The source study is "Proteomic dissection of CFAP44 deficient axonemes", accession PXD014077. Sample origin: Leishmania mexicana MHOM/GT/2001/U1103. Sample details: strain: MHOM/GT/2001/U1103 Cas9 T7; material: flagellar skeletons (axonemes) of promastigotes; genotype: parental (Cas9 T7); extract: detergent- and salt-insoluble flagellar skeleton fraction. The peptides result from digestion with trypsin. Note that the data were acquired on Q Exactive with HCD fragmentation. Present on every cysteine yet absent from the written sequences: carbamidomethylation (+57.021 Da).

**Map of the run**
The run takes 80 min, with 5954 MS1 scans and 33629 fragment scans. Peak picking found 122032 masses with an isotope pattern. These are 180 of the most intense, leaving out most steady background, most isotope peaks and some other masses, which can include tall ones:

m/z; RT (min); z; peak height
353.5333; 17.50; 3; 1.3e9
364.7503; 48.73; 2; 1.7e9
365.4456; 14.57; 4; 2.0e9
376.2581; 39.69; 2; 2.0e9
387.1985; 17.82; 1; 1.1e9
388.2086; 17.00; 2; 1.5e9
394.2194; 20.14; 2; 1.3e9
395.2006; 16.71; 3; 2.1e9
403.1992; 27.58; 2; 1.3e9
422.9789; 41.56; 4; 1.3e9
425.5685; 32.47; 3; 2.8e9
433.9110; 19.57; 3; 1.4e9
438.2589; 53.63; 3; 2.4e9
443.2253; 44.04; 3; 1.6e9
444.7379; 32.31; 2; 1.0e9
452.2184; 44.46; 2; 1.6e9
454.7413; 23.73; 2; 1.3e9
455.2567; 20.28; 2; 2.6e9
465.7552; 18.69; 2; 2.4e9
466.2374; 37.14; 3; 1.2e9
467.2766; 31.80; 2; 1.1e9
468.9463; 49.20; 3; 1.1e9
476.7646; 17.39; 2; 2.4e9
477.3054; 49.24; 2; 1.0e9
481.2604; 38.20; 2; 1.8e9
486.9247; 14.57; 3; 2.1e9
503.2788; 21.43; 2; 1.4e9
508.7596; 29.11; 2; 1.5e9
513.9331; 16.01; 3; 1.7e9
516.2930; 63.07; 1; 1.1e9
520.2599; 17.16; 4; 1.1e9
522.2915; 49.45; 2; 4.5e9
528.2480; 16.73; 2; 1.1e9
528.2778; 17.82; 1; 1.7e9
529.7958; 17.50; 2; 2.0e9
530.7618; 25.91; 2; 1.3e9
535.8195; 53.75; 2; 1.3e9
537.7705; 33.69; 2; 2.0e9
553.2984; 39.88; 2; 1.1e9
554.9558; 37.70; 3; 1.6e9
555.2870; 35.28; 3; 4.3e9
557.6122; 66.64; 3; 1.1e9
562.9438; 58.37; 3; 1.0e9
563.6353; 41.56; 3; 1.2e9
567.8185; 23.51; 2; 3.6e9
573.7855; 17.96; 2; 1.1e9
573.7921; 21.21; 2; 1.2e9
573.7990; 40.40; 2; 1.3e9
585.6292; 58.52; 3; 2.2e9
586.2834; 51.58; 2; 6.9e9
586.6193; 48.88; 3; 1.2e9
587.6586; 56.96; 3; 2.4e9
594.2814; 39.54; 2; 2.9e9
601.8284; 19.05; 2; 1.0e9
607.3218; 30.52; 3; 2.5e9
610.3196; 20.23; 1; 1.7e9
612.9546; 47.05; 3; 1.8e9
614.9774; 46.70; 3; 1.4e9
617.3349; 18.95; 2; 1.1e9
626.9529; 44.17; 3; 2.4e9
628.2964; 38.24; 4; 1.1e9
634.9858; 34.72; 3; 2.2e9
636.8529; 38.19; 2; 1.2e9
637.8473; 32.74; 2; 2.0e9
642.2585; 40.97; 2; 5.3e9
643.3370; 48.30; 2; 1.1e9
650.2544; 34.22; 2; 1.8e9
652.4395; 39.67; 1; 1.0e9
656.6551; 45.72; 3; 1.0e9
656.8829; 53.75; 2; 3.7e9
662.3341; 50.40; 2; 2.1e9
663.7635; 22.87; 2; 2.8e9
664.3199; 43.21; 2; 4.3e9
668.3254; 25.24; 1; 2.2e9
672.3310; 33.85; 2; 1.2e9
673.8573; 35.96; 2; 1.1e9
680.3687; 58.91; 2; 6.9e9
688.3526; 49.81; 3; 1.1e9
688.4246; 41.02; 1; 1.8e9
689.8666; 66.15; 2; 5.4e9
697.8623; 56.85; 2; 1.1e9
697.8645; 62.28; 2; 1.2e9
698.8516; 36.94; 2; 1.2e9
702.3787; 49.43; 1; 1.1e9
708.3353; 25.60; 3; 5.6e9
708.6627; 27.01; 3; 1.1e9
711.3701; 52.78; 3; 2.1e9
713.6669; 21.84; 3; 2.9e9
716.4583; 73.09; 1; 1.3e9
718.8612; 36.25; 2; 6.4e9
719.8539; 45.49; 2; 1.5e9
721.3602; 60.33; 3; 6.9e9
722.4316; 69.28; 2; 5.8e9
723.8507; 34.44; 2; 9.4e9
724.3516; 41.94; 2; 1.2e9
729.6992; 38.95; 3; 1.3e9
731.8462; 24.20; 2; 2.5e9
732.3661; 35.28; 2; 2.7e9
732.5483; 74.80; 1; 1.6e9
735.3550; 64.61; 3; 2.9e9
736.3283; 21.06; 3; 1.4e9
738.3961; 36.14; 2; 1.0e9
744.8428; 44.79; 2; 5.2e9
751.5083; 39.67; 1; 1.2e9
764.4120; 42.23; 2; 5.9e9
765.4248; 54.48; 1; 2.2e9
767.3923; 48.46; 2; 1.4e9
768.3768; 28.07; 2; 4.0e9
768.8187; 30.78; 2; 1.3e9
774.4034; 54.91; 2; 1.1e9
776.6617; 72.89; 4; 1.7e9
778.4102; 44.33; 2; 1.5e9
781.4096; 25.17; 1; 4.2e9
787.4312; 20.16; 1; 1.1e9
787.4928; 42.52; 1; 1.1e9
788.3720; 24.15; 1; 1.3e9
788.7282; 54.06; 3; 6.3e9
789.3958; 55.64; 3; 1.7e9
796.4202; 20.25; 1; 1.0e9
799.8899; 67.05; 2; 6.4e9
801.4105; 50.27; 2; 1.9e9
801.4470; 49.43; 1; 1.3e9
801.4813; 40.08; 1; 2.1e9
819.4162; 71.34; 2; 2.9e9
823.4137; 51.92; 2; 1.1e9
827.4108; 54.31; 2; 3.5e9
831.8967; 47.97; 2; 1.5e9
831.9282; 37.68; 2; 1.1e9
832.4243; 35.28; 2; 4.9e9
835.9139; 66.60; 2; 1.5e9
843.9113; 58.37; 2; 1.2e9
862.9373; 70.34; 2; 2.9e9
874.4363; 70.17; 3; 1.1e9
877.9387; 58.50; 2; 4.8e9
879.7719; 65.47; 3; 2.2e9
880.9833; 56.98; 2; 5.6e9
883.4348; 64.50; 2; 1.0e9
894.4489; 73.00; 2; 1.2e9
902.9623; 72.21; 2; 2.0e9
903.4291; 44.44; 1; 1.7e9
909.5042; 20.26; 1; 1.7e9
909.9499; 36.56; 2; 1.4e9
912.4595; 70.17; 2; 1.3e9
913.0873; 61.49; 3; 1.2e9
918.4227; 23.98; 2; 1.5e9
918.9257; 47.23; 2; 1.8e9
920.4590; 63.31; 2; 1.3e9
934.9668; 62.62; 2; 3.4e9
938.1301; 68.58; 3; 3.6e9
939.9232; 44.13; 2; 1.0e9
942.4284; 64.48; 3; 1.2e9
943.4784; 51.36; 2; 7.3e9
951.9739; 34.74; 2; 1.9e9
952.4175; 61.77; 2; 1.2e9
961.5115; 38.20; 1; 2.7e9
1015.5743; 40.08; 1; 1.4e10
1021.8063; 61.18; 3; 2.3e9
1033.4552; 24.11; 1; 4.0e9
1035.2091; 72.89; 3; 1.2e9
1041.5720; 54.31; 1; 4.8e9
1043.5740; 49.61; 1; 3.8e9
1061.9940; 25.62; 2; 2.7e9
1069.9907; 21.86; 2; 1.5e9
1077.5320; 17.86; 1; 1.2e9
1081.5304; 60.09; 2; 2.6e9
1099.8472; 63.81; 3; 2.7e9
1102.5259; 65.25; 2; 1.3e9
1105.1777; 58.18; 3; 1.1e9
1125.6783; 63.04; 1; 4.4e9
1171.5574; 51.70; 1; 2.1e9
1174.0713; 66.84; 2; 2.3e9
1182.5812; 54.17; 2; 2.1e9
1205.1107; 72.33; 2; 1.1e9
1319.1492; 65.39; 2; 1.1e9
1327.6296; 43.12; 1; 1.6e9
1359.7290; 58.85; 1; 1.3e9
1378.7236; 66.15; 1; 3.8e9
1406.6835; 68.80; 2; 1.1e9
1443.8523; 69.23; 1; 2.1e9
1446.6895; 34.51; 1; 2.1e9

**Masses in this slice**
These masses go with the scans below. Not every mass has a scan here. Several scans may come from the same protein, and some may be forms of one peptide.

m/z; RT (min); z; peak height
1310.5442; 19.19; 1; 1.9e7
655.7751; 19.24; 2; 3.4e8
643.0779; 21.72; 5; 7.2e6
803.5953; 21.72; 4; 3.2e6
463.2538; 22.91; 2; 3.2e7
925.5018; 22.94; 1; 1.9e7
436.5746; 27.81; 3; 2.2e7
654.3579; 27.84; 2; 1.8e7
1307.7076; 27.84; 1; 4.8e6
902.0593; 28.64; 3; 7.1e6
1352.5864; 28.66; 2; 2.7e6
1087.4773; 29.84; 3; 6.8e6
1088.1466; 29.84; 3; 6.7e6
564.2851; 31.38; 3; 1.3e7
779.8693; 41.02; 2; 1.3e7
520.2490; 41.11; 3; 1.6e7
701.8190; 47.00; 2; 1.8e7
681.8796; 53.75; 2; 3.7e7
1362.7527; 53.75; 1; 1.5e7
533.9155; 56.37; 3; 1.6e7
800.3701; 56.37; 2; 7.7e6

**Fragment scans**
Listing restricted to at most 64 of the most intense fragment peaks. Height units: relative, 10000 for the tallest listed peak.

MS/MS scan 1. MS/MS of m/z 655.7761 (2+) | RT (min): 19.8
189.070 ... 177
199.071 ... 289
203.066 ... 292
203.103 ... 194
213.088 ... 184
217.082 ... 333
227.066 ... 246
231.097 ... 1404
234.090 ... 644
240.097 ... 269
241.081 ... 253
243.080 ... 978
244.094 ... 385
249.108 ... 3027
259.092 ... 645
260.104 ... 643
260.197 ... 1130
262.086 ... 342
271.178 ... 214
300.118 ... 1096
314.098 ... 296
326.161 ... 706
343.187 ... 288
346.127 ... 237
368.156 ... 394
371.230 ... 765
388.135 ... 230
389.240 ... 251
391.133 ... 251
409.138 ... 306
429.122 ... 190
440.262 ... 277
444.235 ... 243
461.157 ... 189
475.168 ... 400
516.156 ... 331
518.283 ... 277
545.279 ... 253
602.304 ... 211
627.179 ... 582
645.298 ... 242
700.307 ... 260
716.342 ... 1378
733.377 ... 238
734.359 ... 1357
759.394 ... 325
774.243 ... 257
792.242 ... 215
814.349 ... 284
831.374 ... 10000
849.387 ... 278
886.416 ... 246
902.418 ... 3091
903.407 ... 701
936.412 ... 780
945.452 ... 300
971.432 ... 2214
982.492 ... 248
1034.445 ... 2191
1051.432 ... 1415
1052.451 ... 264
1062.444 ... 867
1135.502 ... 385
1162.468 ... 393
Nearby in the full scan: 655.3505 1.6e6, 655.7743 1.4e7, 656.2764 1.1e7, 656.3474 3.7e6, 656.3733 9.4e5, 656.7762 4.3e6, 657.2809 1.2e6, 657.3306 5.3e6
Annotated peaks: y(2) (249.108) | y(3) (409.138) | b(2) (343.187) | b(3) (444.235) | b(4) (545.279) | b(5) (602.304) | b(6) (716.342) | b(7) (831.374) | b(8) (902.418) | b(9) (1062.444) | y(2)-18 (231.097) | b(2)-17 (326.161) | b(7)-17 (814.349) | a(9) (1034.445) | internal TT (203.103) | internal CT-28 (234.090) | internal CT (262.086)
Call: WRTTGNDACTE
Match confidence: firm, 99%
Protein: Uncharacterized protein (LMXM_31_0380, E9B2F9)
Probably mixed in: MQDSDSEEEIK, charge 2, m/z 655.78; its peaks: b(2) (260.104) | y(2) (260.197) | y(3) (389.240) | y(4) (518.283) | y(6) (734.359) | y(7) (849.387) | y(8) (936.412)

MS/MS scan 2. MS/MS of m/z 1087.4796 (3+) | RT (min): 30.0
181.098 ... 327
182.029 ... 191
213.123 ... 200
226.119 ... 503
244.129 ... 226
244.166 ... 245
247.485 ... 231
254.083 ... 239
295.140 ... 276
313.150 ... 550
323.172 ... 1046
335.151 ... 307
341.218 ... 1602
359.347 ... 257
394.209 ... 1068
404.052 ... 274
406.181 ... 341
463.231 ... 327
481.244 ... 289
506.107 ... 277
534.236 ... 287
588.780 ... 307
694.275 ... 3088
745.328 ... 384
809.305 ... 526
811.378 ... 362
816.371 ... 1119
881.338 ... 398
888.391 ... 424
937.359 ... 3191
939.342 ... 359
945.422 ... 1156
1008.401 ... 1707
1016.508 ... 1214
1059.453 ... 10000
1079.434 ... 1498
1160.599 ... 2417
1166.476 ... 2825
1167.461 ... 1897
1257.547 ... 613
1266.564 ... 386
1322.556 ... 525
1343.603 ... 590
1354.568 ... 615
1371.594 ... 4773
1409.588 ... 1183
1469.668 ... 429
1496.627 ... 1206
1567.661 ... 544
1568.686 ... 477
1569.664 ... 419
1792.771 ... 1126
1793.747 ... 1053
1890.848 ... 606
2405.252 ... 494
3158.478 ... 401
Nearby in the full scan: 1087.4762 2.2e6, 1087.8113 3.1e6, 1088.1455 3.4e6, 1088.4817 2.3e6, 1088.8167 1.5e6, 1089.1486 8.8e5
Annotated peaks: y(2) (335.151) | y(3) (406.181) | y(6) (694.275) | y(7) (809.305) | y(9) (937.359) | y(10) (1008.401) | y(11) (1079.434) | y(12) (1166.476) | y(14) (1322.556) | y(15) (1409.588) | y(16) (1496.627) | y(17) (1567.661) | y(19) (1792.771) | y(20)(2+) (945.422) | b(6) (745.328) | b(7) (816.371) | b(10) (1059.453) | b(12) (1257.547) | b(13) (1371.594) | b(13)-17 (1354.568) | a(13) (1343.603) | internal PQ (226.119) | internal SGV (244.129) | internal PTN-18 (295.140) | internal PTN (313.150) | internal PPQ (323.172) | internal PPQA (394.209) | internal PPQAS (481.244)
Call: CLERDAAAGDPTNPPQASSGVSAAGADCGAACR
Match confidence: firm, 99%
Protein: Uncharacterized protein (LMXM_31_0380, E9B2F9)

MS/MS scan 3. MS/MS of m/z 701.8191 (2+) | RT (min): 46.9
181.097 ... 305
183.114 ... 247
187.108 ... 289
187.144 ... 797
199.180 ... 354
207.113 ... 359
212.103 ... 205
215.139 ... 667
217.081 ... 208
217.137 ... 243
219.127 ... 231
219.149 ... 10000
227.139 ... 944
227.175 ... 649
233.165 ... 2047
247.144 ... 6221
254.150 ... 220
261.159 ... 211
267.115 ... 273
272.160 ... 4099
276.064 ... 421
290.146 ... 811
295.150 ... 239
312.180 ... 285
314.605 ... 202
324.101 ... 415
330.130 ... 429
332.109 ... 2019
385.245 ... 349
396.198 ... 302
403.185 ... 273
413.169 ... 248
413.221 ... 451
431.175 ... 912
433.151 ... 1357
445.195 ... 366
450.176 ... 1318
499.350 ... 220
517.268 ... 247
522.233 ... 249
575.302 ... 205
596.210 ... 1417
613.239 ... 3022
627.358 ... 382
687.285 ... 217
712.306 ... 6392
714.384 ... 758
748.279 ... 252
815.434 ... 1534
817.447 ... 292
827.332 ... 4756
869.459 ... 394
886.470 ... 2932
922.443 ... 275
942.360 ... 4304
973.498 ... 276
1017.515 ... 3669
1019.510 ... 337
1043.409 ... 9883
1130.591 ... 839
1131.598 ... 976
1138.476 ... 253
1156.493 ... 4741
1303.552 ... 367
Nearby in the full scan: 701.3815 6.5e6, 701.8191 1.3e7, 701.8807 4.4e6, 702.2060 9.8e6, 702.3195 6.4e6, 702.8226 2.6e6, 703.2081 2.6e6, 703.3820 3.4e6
Annotated peaks: y(2) (290.146) | y(3) (450.176) | y(4) (613.239) | y(5) (712.306) | y(6) (827.332) | y(7) (942.360) | y(8) (1043.409) | y(9) (1156.493) | y(10) (1303.552) | b(2) (247.144) | y(3)-17 (433.151) | y(4)-17 (596.210) | y(9)-18 (1138.476) | a(2) (219.149) | internal IT-28 (187.144) | internal IT (215.139) | internal TD (217.081) | internal FI-28 (233.165) | internal FI (261.159) | internal CD (276.064) | internal YC (324.101) | internal DDV (330.130) | internal TDD (332.109) | internal TDDV (431.175) | internal ITDD (445.195)
Call: VFITDDVYCDR
Match confidence: firm, 99%
Protein: Uncharacterized protein (LMXM_31_0380, E9B2F9)
Probably mixed in: SALLMATSTLTHR, charge 2, m/z 701.38; its peaks: b(3) (272.160) | y(2) (312.180) | b(4) (385.245) | y(3) (413.221) | y(5) (627.358) | y(6) (714.384) | y(7) (815.434) | y(8) (886.470) | y(9) (1017.515) | y(10) (1130.591)

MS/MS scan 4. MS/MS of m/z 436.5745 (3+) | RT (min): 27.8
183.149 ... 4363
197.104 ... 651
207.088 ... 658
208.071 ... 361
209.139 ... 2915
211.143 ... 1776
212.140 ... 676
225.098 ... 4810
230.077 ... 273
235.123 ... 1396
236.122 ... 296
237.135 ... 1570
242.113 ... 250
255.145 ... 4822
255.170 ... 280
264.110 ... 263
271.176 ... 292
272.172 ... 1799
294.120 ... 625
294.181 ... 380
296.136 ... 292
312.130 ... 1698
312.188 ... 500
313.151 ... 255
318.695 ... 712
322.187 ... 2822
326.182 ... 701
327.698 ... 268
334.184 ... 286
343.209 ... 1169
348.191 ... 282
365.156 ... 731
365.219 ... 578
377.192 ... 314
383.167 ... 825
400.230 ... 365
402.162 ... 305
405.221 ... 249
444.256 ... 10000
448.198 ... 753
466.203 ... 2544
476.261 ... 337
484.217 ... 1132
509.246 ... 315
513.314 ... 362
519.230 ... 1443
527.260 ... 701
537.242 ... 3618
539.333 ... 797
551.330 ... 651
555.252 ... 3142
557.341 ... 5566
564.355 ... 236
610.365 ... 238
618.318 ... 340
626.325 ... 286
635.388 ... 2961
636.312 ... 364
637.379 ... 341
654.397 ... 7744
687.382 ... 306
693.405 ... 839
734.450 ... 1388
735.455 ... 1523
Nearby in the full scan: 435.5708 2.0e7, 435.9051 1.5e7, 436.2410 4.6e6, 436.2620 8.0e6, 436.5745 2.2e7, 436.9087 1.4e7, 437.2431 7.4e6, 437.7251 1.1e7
Annotated peaks: y(2) (272.172) | y(3) (343.209) | y(4) (444.256) | y(5) (557.341) | y(6) (654.397) | y(6)(2+) (327.698) | b(2) (225.098) | b(3) (312.130) | b(4) (383.167) | b(5) (484.217) | b(6) (555.252) | y(2)-17 (255.145) | y(3)-17 (326.182) | y(5)-18 (539.333) | y(6)-18(2+) (318.695) | y(7)-18 (735.455) | b(2)-18 (207.088) | b(3)-18 (294.120) | b(4)-18 (365.156) | b(5)-18 (466.203) | b(6)-18 (537.242) | b(7)-18 (636.312) | a(2) (197.104) | a(6) (527.260) | internal PL-28 (183.149) | internal PL (211.143) | internal HSA (296.136)
Call: SHSATAVPLTAPR
Match confidence: firm, 99%
Protein: Uncharacterized protein (LMXM_31_0380, E9B2F9)

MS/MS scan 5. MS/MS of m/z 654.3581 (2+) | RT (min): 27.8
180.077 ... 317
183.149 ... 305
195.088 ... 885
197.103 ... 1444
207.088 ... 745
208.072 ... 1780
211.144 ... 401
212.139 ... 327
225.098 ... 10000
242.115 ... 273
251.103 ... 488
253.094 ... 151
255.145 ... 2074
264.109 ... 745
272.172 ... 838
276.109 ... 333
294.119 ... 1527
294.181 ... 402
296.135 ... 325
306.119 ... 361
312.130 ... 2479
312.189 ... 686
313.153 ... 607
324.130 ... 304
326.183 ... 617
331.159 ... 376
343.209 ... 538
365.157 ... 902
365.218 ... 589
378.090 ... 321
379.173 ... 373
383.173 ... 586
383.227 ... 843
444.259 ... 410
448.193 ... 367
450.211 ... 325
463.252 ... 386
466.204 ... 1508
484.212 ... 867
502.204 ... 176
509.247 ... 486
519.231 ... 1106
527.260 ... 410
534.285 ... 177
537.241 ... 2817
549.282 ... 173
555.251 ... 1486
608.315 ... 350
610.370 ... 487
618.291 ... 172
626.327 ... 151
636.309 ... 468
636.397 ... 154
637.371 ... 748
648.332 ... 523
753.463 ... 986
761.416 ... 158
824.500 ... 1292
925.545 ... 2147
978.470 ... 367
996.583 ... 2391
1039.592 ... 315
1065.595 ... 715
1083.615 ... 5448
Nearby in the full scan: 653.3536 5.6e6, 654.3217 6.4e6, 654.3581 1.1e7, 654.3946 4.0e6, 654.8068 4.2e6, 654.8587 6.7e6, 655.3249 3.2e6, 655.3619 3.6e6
Same neutral mass as scan 4, in a different charge state and at about the same time. Recurring here: scan 4's b(2), b(3), b(5), b(6), y(2), y(3) and y(4).
Annotated peaks: y(2) (272.172) | y(3) (343.209) | y(4) (444.259) | y(7) (753.463) | y(8) (824.500) | y(9) (925.545) | y(10) (996.583) | y(11) (1083.615) | b(2) (225.098) | b(3) (312.130) | b(5) (484.212) | b(6) (555.251) | y(2)-17 (255.145) | y(3)-17 (326.183) | y(6)-17 (637.371) | y(11)-18 (1065.595) | b(2)-18 (207.088) | b(3)-18 (294.119) | b(4)-18 (365.157) | b(5)-18 (466.204) | b(6)-18 (537.241) | b(7)-18 (636.309) | a(2) (197.103) | a(6) (527.260) | internal PL-28 (183.149) | internal PL (211.144) | internal PLT-18 (294.181) | internal HSA (296.135) | internal PLT (312.189) | internal SATA (331.159) | internal PLTA (383.227)
Call: SHSATAVPLTAPR
Match confidence: firm, 99%
Protein: Uncharacterized protein (LMXM_31_0380, E9B2F9)

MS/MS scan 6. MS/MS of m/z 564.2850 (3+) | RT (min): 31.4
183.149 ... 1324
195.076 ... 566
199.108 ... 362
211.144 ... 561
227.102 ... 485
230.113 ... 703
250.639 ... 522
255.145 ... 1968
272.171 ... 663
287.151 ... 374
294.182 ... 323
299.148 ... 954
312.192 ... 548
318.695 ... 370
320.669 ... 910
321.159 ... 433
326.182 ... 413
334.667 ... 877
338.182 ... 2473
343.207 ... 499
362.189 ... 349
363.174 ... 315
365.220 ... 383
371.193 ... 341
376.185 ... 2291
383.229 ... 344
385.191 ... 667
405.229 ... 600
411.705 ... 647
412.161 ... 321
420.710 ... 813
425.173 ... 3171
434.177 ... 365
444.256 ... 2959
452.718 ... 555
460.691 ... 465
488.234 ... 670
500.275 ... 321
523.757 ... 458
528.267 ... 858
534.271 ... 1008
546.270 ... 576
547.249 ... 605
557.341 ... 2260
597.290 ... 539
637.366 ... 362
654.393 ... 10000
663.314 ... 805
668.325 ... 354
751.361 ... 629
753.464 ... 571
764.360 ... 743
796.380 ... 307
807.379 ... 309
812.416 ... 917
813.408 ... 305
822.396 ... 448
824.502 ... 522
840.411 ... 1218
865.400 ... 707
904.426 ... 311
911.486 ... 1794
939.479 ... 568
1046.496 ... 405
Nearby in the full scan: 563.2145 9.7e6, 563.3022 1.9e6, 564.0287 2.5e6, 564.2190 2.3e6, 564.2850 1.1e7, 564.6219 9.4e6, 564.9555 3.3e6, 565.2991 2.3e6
Against scan 4, the neutral mass is about 383.13 Da heavier. Recurring here: that scan's y(2), y(3), y(4), y(5) and y(6).
Annotated peaks: y(2) (272.171) | y(3) (343.207) | y(4) (444.256) | y(5) (557.341) | y(6) (654.393) | y(7) (753.464) | y(8) (824.502) | b(4) (528.267) | b(7)(2+) (434.177) | y(2)-17 (255.145) | y(3)-17 (326.182) | y(6)-17 (637.366) | y(6)-18(2+) (318.695) | b(2)-17 (287.151) | b(5)-98 (597.290) | b(5)-98(2+) (299.148) | b(6)-98 (668.325) | b(6)-98(2+) (334.667) | b(7)-98(2+) (385.191) | b(7)-18(2+) (425.173) | b(8)-98 (840.411) | b(8)-98(2+) (420.710) | b(8)-18(2+) (460.691) | b(9)-98 (939.479) | a(4) (500.275) | internal PL-28 (183.149) | internal PL (211.144) | internal PLT-18 (294.182) | internal PLT (312.192) | internal PLTA (383.229)
Call: FRSHS[Phospho]ATAVPLTAPR
Match confidence: good, 95%
Protein: Uncharacterized protein (LMXM_31_0380, E9B2F9)

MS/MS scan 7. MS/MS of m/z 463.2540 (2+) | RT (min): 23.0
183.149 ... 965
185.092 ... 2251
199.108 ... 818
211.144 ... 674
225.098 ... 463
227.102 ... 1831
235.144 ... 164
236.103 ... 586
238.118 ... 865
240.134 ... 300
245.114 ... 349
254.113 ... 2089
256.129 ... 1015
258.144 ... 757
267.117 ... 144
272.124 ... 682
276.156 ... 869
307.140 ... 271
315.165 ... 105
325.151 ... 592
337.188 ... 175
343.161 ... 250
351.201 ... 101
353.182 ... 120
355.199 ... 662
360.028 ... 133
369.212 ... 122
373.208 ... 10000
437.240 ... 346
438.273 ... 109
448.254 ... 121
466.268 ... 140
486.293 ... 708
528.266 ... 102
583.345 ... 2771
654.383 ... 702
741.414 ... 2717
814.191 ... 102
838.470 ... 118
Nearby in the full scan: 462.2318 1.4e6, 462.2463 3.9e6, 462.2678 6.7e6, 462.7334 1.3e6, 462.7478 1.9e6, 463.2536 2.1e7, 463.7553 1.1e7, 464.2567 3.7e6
Annotated peaks: y(2) (276.156) | y(3) (373.208) | y(4) (486.293) | y(5) (583.345) | y(6) (654.383) | y(7) (741.414) | y(8) (838.470) | b(2) (185.092) | b(3) (272.124) | b(4) (343.161) | y(2)-18 (258.144) | y(3)-18 (355.199) | b(3)-18 (254.113) | b(4)-18 (325.151) | a(4) (315.165) | internal PL-28 (183.149) | internal PE-28 (199.108) | internal PL (211.144) | internal PE (227.102) | internal PSA-18 (238.118) | internal PSA (256.129) | internal PSAP (353.182) | internal SAPL (369.212) | internal PLPE (437.240) | internal PSAPL (466.268)
Call: SPSAPLPEK
Match confidence: firm, 99%
Protein: Uncharacterized protein (LMXM_31_0380, E9B2F9)

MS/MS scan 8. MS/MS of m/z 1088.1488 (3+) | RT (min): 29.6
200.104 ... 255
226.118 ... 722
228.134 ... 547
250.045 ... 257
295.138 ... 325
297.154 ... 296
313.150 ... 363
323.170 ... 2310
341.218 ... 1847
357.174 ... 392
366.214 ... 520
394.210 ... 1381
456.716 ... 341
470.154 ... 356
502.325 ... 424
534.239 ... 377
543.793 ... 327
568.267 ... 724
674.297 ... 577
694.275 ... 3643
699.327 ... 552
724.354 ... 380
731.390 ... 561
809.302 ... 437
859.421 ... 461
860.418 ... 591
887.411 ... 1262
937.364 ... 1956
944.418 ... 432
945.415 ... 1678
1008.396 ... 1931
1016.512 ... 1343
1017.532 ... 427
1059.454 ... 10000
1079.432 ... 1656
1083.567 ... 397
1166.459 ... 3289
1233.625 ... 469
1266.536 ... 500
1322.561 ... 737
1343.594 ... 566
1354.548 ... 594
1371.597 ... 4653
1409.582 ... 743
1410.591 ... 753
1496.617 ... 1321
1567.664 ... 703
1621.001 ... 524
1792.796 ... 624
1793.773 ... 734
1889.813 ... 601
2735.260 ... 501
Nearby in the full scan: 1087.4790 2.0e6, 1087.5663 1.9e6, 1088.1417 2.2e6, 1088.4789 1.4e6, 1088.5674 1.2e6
Annotated peaks: y(5) (534.239) | y(6) (694.275) | y(7) (809.302) | y(9) (937.364) | y(10) (1008.396) | y(11) (1079.432) | y(12) (1166.459) | y(14) (1322.561) | y(15) (1409.582) | y(16) (1496.617) | y(17) (1567.664) | y(19) (1792.796) | y(20) (1889.813) | y(20)(2+) (945.415) | b(5) (674.297) | b(8) (887.411) | b(9) (944.418) | b(10) (1059.454) | b(13) (1371.597) | b(13)-17 (1354.548) | a(13) (1343.594) | internal QA (200.104) | internal PQ (226.118) | internal PTN-18 (295.138) | internal PQA (297.154) | internal PTN (313.150) | internal PPQ (323.170) | internal PPQA (394.210) | y(15) 13C (1410.591)
Call: CLERDAAAGDPTNPPQASSGVSAAGADCGAACR as its M+2 isotope
Match confidence: firm, 99%
Protein: Uncharacterized protein (LMXM_31_0380, E9B2F9)

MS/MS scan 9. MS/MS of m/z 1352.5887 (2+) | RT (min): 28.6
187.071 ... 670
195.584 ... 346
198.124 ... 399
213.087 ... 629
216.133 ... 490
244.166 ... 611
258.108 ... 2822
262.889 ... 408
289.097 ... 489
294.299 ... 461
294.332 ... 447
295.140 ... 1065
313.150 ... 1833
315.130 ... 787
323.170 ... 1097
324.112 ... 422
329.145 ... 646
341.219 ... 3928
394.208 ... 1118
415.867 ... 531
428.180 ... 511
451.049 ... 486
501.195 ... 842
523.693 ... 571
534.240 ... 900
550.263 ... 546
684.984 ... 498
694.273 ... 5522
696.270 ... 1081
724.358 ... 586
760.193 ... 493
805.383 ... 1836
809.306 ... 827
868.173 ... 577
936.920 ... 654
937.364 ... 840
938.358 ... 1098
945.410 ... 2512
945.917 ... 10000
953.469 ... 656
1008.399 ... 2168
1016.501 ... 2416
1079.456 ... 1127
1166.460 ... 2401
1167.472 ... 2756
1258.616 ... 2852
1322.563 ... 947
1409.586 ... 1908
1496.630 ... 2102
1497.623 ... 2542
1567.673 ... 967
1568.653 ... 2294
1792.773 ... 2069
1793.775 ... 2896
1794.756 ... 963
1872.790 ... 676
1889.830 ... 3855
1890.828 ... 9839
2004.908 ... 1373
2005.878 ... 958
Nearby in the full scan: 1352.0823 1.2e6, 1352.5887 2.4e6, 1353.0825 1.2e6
Annotated peaks: y(5) (534.240) | y(6) (694.273) | y(7) (809.306) | y(9) (937.364) | y(10) (1008.399) | y(11) (1079.456) | y(12) (1166.460) | y(14) (1322.563) | y(15) (1409.586) | y(16) (1496.630) | y(17) (1567.673) | y(19) (1792.773) | y(20) (1889.830) | y(20)(2+) (945.410) | b(2) (187.071) | b(3) (258.108) | b(4) (329.145) | b(6) (501.195) | y(20)-17 (1872.790) | y(20)-17(2+) (936.920) | internal CGA (289.097) | internal PTN-18 (295.140) | internal PTN (313.150) | internal AAGD (315.130) | internal PPQ (323.170) | internal PPQA (394.208) | internal DPTN (428.180) | y(20)(2+) 13C (945.917) | y(12) 13C (1167.472) | y(16) 13C (1497.623) | y(19) 13C (1793.775) | y(20) 13C (1890.828)
Call: DAAAGDPTNPPQASSGVSAAGADCGAACR as its M+2 isotope
Match confidence: firm, 98%
Protein: Uncharacterized protein (LMXM_31_0380, E9B2F9)

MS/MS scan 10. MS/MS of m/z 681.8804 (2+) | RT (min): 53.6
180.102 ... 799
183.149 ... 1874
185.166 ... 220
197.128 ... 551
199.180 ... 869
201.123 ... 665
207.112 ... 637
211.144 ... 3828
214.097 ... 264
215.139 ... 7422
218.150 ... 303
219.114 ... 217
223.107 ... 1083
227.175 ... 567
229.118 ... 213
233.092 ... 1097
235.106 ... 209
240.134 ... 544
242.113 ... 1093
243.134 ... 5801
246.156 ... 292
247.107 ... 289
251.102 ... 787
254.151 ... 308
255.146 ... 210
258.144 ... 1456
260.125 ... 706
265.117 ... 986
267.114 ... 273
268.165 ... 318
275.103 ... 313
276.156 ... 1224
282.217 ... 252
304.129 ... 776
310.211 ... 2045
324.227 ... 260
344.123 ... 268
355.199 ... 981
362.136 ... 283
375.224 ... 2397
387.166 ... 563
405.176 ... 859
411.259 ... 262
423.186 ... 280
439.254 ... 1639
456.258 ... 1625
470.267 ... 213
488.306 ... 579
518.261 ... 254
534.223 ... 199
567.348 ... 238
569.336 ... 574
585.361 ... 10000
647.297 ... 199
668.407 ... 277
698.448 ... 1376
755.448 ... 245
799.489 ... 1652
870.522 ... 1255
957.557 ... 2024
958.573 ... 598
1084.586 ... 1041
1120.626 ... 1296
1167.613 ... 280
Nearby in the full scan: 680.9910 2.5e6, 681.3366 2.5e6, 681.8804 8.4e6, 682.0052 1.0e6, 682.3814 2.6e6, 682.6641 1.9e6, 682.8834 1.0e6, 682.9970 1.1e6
Annotated peaks: y(2) (276.156) | y(3) (375.224) | y(4) (488.306) | y(5) (585.361) | y(6) (698.448) | y(7) (799.489) | y(8) (870.522) | y(9) (957.557) | y(10) (1120.626) | b(2) (243.134) | y(2)-18 (258.144) | y(5)-18 (567.348) | b(6)-18 (647.297) | a(2) (215.139) | internal LP-28 (183.149) | internal VE-28 (201.123) | internal LP (211.144) | internal YS-28 (223.107) | internal VE (229.118) | internal YS-18 (233.092) | internal SAT-18 (242.113) | internal YS (251.102) | internal SAT (260.125) | internal PLV (310.211) | internal LPL (324.227) | internal YSAT (423.186) | internal PLVE (439.254)
Call: IEYSATLPLVEK
Match confidence: firm, 99%
Protein: Uncharacterized protein (LMXM_31_0380, E9B2F9)

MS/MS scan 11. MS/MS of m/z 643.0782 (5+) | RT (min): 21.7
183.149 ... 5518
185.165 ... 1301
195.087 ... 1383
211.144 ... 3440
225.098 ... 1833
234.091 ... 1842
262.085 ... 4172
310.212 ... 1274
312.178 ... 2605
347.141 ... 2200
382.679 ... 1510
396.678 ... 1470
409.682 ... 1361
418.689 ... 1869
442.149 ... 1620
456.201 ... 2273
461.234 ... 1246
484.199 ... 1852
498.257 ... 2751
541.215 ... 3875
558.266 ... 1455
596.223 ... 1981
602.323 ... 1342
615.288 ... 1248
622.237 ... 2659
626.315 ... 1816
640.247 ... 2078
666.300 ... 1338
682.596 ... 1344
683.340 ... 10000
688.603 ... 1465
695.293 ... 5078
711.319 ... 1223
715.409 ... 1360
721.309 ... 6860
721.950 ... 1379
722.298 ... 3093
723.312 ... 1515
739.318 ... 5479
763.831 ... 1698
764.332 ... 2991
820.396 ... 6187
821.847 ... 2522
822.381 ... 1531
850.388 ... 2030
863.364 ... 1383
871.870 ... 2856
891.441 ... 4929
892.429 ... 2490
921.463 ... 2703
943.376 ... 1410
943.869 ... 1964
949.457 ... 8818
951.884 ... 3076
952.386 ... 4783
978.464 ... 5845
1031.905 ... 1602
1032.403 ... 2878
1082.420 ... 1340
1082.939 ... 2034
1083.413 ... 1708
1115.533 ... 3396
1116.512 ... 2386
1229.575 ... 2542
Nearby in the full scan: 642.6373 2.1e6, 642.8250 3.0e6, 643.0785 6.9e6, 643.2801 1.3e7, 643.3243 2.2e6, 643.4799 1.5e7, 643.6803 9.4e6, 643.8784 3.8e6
Annotated peaks: y(2) (312.178) | y(3) (498.257) | y(4) (626.315) | y(5) (683.340) | y(6) (820.396) | y(7) (891.441) | y(8) (978.464) | y(9) (1115.533) | y(9)(2+) (558.266) | y(10) (1229.575) | y(10)(2+) (615.288) | y(12)(2+) (763.831) | y(14)(2+) (871.870) | y(15)(2+) (951.884) | y(16)(2+) (1031.905) | y(17)(2+) (1082.420) | y(17)(3+) (721.950) | b(3) (347.141) | b(4) (484.199) | b(5) (541.215) | b(7) (739.318) | b(8)(2+) (418.689) | b(9) (949.457) | y(14)-17(2+) (863.364) | y(15)-17(2+) (943.376) | b(7)-18 (721.309) | b(8)-18(2+) (409.682) | a(4) (456.201) | a(7) (711.319) | a(9) (921.463) | internal PL-28 (183.149) | internal HG (195.087) | internal PL (211.144) | internal SH (225.098) | internal TC-28 (234.091) | internal TC (262.085) | internal PLV (310.212) | internal CSHG (442.149) | y(12)(2+) 13C (764.332) | y(15)-17(2+) 13C (943.869) | y(15)(2+) 13C (952.386) | y(16)(2+) 13C (1032.403)
Call: VCSHGPTPLVTCCTDCHNHSAHGQWHR
Match confidence: firm, 99%
Protein: Uncharacterized protein (LMXM_31_0380, E9B2F9)

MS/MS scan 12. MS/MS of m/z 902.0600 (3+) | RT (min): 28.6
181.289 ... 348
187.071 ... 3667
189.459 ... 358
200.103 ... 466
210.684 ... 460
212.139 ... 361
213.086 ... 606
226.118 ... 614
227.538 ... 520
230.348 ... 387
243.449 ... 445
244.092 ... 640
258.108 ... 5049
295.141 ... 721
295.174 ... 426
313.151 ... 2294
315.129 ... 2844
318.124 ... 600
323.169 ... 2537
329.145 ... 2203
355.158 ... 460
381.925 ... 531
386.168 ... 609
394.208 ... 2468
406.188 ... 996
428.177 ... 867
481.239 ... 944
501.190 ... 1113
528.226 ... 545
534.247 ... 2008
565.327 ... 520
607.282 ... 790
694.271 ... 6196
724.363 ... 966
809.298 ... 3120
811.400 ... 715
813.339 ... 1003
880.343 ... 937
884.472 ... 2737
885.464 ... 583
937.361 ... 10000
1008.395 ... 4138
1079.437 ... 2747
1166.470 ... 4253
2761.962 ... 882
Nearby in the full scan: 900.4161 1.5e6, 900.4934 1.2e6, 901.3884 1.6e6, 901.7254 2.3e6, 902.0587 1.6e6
Annotated peaks: y(3) (406.188) | y(5) (534.247) | y(6) (694.271) | y(7) (809.298) | y(8) (880.343) | y(9) (937.361) | y(10) (1008.395) | y(11) (1079.437) | y(12) (1166.470) | b(2) (187.071) | b(3) (258.108) | b(4) (329.145) | b(5) (386.168) | b(6) (501.190) | b(9) (813.339) | y(2)-17 (318.124) | internal QA (200.103) | internal DP (213.086) | internal PQ (226.118) | internal AGD (244.092) | internal PTN-18 (295.141) | internal PTN (313.151) | internal AAGD (315.129) | internal PPQ (323.169) | internal PPQA (394.208) | internal DPTN (428.177) | internal PPQAS (481.239)
Call: DAAAGDPTNPPQASSGVSAAGADCGAACR as its M+2 isotope
Match confidence: firm, 98%
Protein: Uncharacterized protein (LMXM_31_0380, E9B2F9)

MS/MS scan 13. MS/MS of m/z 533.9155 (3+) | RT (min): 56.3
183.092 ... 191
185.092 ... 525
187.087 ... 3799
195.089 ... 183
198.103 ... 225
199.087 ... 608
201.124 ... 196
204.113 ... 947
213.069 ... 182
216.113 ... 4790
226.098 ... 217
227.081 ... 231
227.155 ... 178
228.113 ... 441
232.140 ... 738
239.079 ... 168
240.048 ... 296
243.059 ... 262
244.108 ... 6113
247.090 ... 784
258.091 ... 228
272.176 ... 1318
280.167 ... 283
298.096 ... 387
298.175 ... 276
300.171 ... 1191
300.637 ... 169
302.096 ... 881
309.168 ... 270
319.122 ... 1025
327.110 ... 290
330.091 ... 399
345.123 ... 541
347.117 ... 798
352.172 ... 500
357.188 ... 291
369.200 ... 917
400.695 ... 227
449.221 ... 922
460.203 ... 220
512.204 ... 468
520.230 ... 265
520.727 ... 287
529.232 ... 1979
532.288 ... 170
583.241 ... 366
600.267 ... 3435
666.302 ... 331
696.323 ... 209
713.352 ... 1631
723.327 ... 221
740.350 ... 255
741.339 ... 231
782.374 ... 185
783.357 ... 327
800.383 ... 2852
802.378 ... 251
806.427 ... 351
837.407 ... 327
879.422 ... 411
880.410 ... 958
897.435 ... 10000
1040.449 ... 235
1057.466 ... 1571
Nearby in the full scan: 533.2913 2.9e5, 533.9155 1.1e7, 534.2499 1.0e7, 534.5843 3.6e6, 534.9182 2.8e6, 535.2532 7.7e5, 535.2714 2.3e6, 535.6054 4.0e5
Annotated peaks: y(2) (232.140) | y(3) (369.200) | y(4) (529.232) | y(5) (600.267) | y(5)(2+) (300.637) | y(6) (713.352) | y(7) (800.383) | y(7)(2+) (400.695) | y(8) (897.435) | y(8)(2+) (449.221) | y(9) (1057.466) | b(2) (244.108) | b(3) (357.188) | y(3)-17 (352.172) | y(4)-17 (512.204) | y(5)-17 (583.241) | y(6)-17 (696.323) | y(7)-18 (782.374) | y(7)-17 (783.357) | y(8)-18 (879.422) | y(8)-17 (880.410) | y(9)-17 (1040.449) | y(9)-18(2+) (520.230) | y(9)-17(2+) (520.727) | b(2)-18 (226.098) | a(2) (216.113) | internal PS (185.092) | internal HG (195.089) | internal SL (201.124) | internal CP (258.091) | internal WI-28 (272.176) | internal PSL-18 (280.167) | internal CH (298.096) | internal PSL (298.175) | internal WI (300.171) | internal WC-28 (319.122) | internal CPS-18 (327.110) | internal CPS (345.123) | internal WC (347.117) | internal IWC (460.203) | internal PSLACH (666.302)
Call: GWIWCPSLACHGR
Match confidence: firm, 99%
Protein: Uncharacterized protein (LMXM_31_0380, E9B2F9)

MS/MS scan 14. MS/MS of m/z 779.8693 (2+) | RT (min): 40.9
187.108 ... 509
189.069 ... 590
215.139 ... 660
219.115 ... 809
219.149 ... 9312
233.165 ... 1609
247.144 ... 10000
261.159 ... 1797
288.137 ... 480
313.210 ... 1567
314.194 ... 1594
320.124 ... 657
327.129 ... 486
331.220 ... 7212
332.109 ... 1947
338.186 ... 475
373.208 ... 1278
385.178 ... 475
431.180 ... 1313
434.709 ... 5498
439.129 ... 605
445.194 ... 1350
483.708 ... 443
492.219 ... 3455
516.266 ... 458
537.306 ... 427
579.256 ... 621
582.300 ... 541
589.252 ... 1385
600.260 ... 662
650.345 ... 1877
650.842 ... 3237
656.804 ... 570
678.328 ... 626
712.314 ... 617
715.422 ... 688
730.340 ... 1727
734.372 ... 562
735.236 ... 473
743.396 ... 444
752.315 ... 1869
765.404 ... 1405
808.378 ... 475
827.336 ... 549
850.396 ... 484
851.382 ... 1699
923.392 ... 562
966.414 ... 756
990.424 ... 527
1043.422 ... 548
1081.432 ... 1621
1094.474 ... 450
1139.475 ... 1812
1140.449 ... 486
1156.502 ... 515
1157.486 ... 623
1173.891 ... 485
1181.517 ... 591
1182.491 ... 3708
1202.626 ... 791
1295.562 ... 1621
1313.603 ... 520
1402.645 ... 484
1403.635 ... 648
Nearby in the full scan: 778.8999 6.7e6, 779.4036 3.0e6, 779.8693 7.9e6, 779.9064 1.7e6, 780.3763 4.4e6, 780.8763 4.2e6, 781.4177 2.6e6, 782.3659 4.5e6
Annotated peaks: y(2) (331.220) | y(6)(2+) (434.709) | y(7)(2+) (492.219) | y(9)(2+) (600.260) | y(10)(2+) (656.804) | y(11)(2+) (730.340) | b(2) (247.144) | y(2)-18 (313.210) | y(2)-17 (314.194) | y(4)-17 (589.252) | y(5)-17 (752.315) | y(6)-18 (850.396) | y(6)-17 (851.382) | y(7)-17 (966.414) | y(7)-17(2+) (483.708) | y(8)-17 (1081.432) | y(9)-18 (1181.517) | y(9)-17 (1182.491) | y(10)-17 (1295.562) | a(2) (219.149) | internal IT (215.139) | internal FI-28 (233.165) | internal FI (261.159) | internal TDD (332.109) | internal TDDV (431.180) | internal YCD (439.129) | internal ITDD (445.194)
Call: VFITDDVYCDRR
Match confidence: firm, 99%
Protein: Uncharacterized protein (LMXM_31_0380, E9B2F9)

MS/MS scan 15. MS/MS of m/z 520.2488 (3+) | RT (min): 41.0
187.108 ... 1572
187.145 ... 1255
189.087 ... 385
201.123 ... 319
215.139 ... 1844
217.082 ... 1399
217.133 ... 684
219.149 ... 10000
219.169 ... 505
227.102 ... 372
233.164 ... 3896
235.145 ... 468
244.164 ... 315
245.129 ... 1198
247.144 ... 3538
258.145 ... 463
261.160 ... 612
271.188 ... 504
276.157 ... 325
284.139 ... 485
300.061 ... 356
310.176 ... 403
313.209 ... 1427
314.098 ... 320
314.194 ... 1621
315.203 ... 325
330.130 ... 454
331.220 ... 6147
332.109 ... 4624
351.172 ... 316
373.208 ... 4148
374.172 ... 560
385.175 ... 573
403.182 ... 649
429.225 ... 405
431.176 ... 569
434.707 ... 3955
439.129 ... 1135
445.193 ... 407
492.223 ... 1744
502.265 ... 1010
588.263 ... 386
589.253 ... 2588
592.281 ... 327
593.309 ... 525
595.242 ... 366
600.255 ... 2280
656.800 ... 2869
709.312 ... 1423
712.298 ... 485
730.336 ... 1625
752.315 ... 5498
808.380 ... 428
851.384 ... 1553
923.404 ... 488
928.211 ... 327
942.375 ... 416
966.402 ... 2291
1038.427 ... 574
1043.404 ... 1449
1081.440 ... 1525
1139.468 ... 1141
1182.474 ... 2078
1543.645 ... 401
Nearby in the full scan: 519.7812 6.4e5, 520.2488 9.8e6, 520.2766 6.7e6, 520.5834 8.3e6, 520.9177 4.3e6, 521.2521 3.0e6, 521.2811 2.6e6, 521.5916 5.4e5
The same neutral mass as scan 14, in a different charge state and at about the same time. Recurring here: that scan's b(2), y(2), y(6)(2+), y(7)(2+), y(9)(2+), y(10)(2+) and y(11)(2+).
Annotated peaks: y(2) (331.220) | y(5)(2+) (385.175) | y(6)(2+) (434.707) | y(7)(2+) (492.223) | y(9)(2+) (600.255) | y(10)(2+) (656.800) | y(11)(2+) (730.336) | b(2) (247.144) | y(2)-18 (313.209) | y(2)-17 (314.194) | y(3)-17 (429.225) | y(4)-18 (588.263) | y(4)-17 (589.253) | y(5)-17 (752.315) | y(6)-17 (851.384) | y(7)-17 (966.402) | y(8)-17 (1081.440) | y(9)-17 (1182.474) | a(2) (219.149) | internal IT-28 (187.145) | internal TD-28 (189.087) | internal IT (215.139) | internal TD (217.082) | internal FI-28 (233.164) | internal FI (261.160) | internal TDD-18 (314.098) | internal DDV (330.130) | internal TDD (332.109) | internal TDDV (431.176) | internal YCD (439.129) | internal ITDD (445.193)
Call: VFITDDVYCDRR
Match confidence: firm, 99%
Protein: Uncharacterized protein (LMXM_31_0380, E9B2F9)

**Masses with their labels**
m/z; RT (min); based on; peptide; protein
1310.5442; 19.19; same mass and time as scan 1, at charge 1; WRTTGNDACTE; Uncharacterized protein (E9B2F9)
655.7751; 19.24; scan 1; WRTTGNDACTE; Uncharacterized protein (E9B2F9)
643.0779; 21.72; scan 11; VCSHGPTPLVTCCTDCHNHSAHGQWHR; Uncharacterized protein (E9B2F9)
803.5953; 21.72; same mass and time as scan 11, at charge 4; VCSHGPTPLVTCCTDCHNHSAHGQWHR; Uncharacterized protein (E9B2F9)
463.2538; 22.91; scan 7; SPSAPLPEK; Uncharacterized protein (E9B2F9)
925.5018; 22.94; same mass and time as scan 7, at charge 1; SPSAPLPEK; Uncharacterized protein (E9B2F9)
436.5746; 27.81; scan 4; SHSATAVPLTAPR; Uncharacterized protein (E9B2F9)
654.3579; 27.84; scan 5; SHSATAVPLTAPR; Uncharacterized protein (E9B2F9)
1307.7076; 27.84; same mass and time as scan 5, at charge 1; SHSATAVPLTAPR; Uncharacterized protein (E9B2F9)
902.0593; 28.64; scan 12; DAAAGDPTNPPQASSGVSAAGADCGAACR as its M+2 isotope; Uncharacterized protein (E9B2F9)
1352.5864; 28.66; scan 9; DAAAGDPTNPPQASSGVSAAGADCGAACR as its M+2 isotope; Uncharacterized protein (E9B2F9)
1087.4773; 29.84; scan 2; CLERDAAAGDPTNPPQASSGVSAAGADCGAACR; Uncharacterized protein (E9B2F9)
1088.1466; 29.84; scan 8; CLERDAAAGDPTNPPQASSGVSAAGADCGAACR as its M+2 isotope; Uncharacterized protein (E9B2F9)
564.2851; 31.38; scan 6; FRSHS[Phospho]ATAVPLTAPR; Uncharacterized protein (E9B2F9)
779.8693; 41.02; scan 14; VFITDDVYCDRR; Uncharacterized protein (E9B2F9)
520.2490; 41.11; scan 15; VFITDDVYCDRR; Uncharacterized protein (E9B2F9)
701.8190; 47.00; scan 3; VFITDDVYCDR; Uncharacterized protein (E9B2F9)
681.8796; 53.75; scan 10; IEYSATLPLVEK; Uncharacterized protein (E9B2F9)
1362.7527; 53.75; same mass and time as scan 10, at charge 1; IEYSATLPLVEK; Uncharacterized protein (E9B2F9)
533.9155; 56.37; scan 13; GWIWCPSLACHGR; Uncharacterized protein (E9B2F9)
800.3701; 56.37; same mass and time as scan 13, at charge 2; GWIWCPSLACHGR; Uncharacterized protein (E9B2F9)

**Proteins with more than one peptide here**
- Scans 1, 2, 3, 4, 5, 6, 7, 8, 9, 10, 11, 12, 13, 14 and 15: 11 peptides of Uncharacterized protein (LMXM_31_0380, E9B2F9). These scans cover residues 264-275, 299-338, 394-426, 442-456, 461-472, 494-502 and 506-516 of its 516 residues.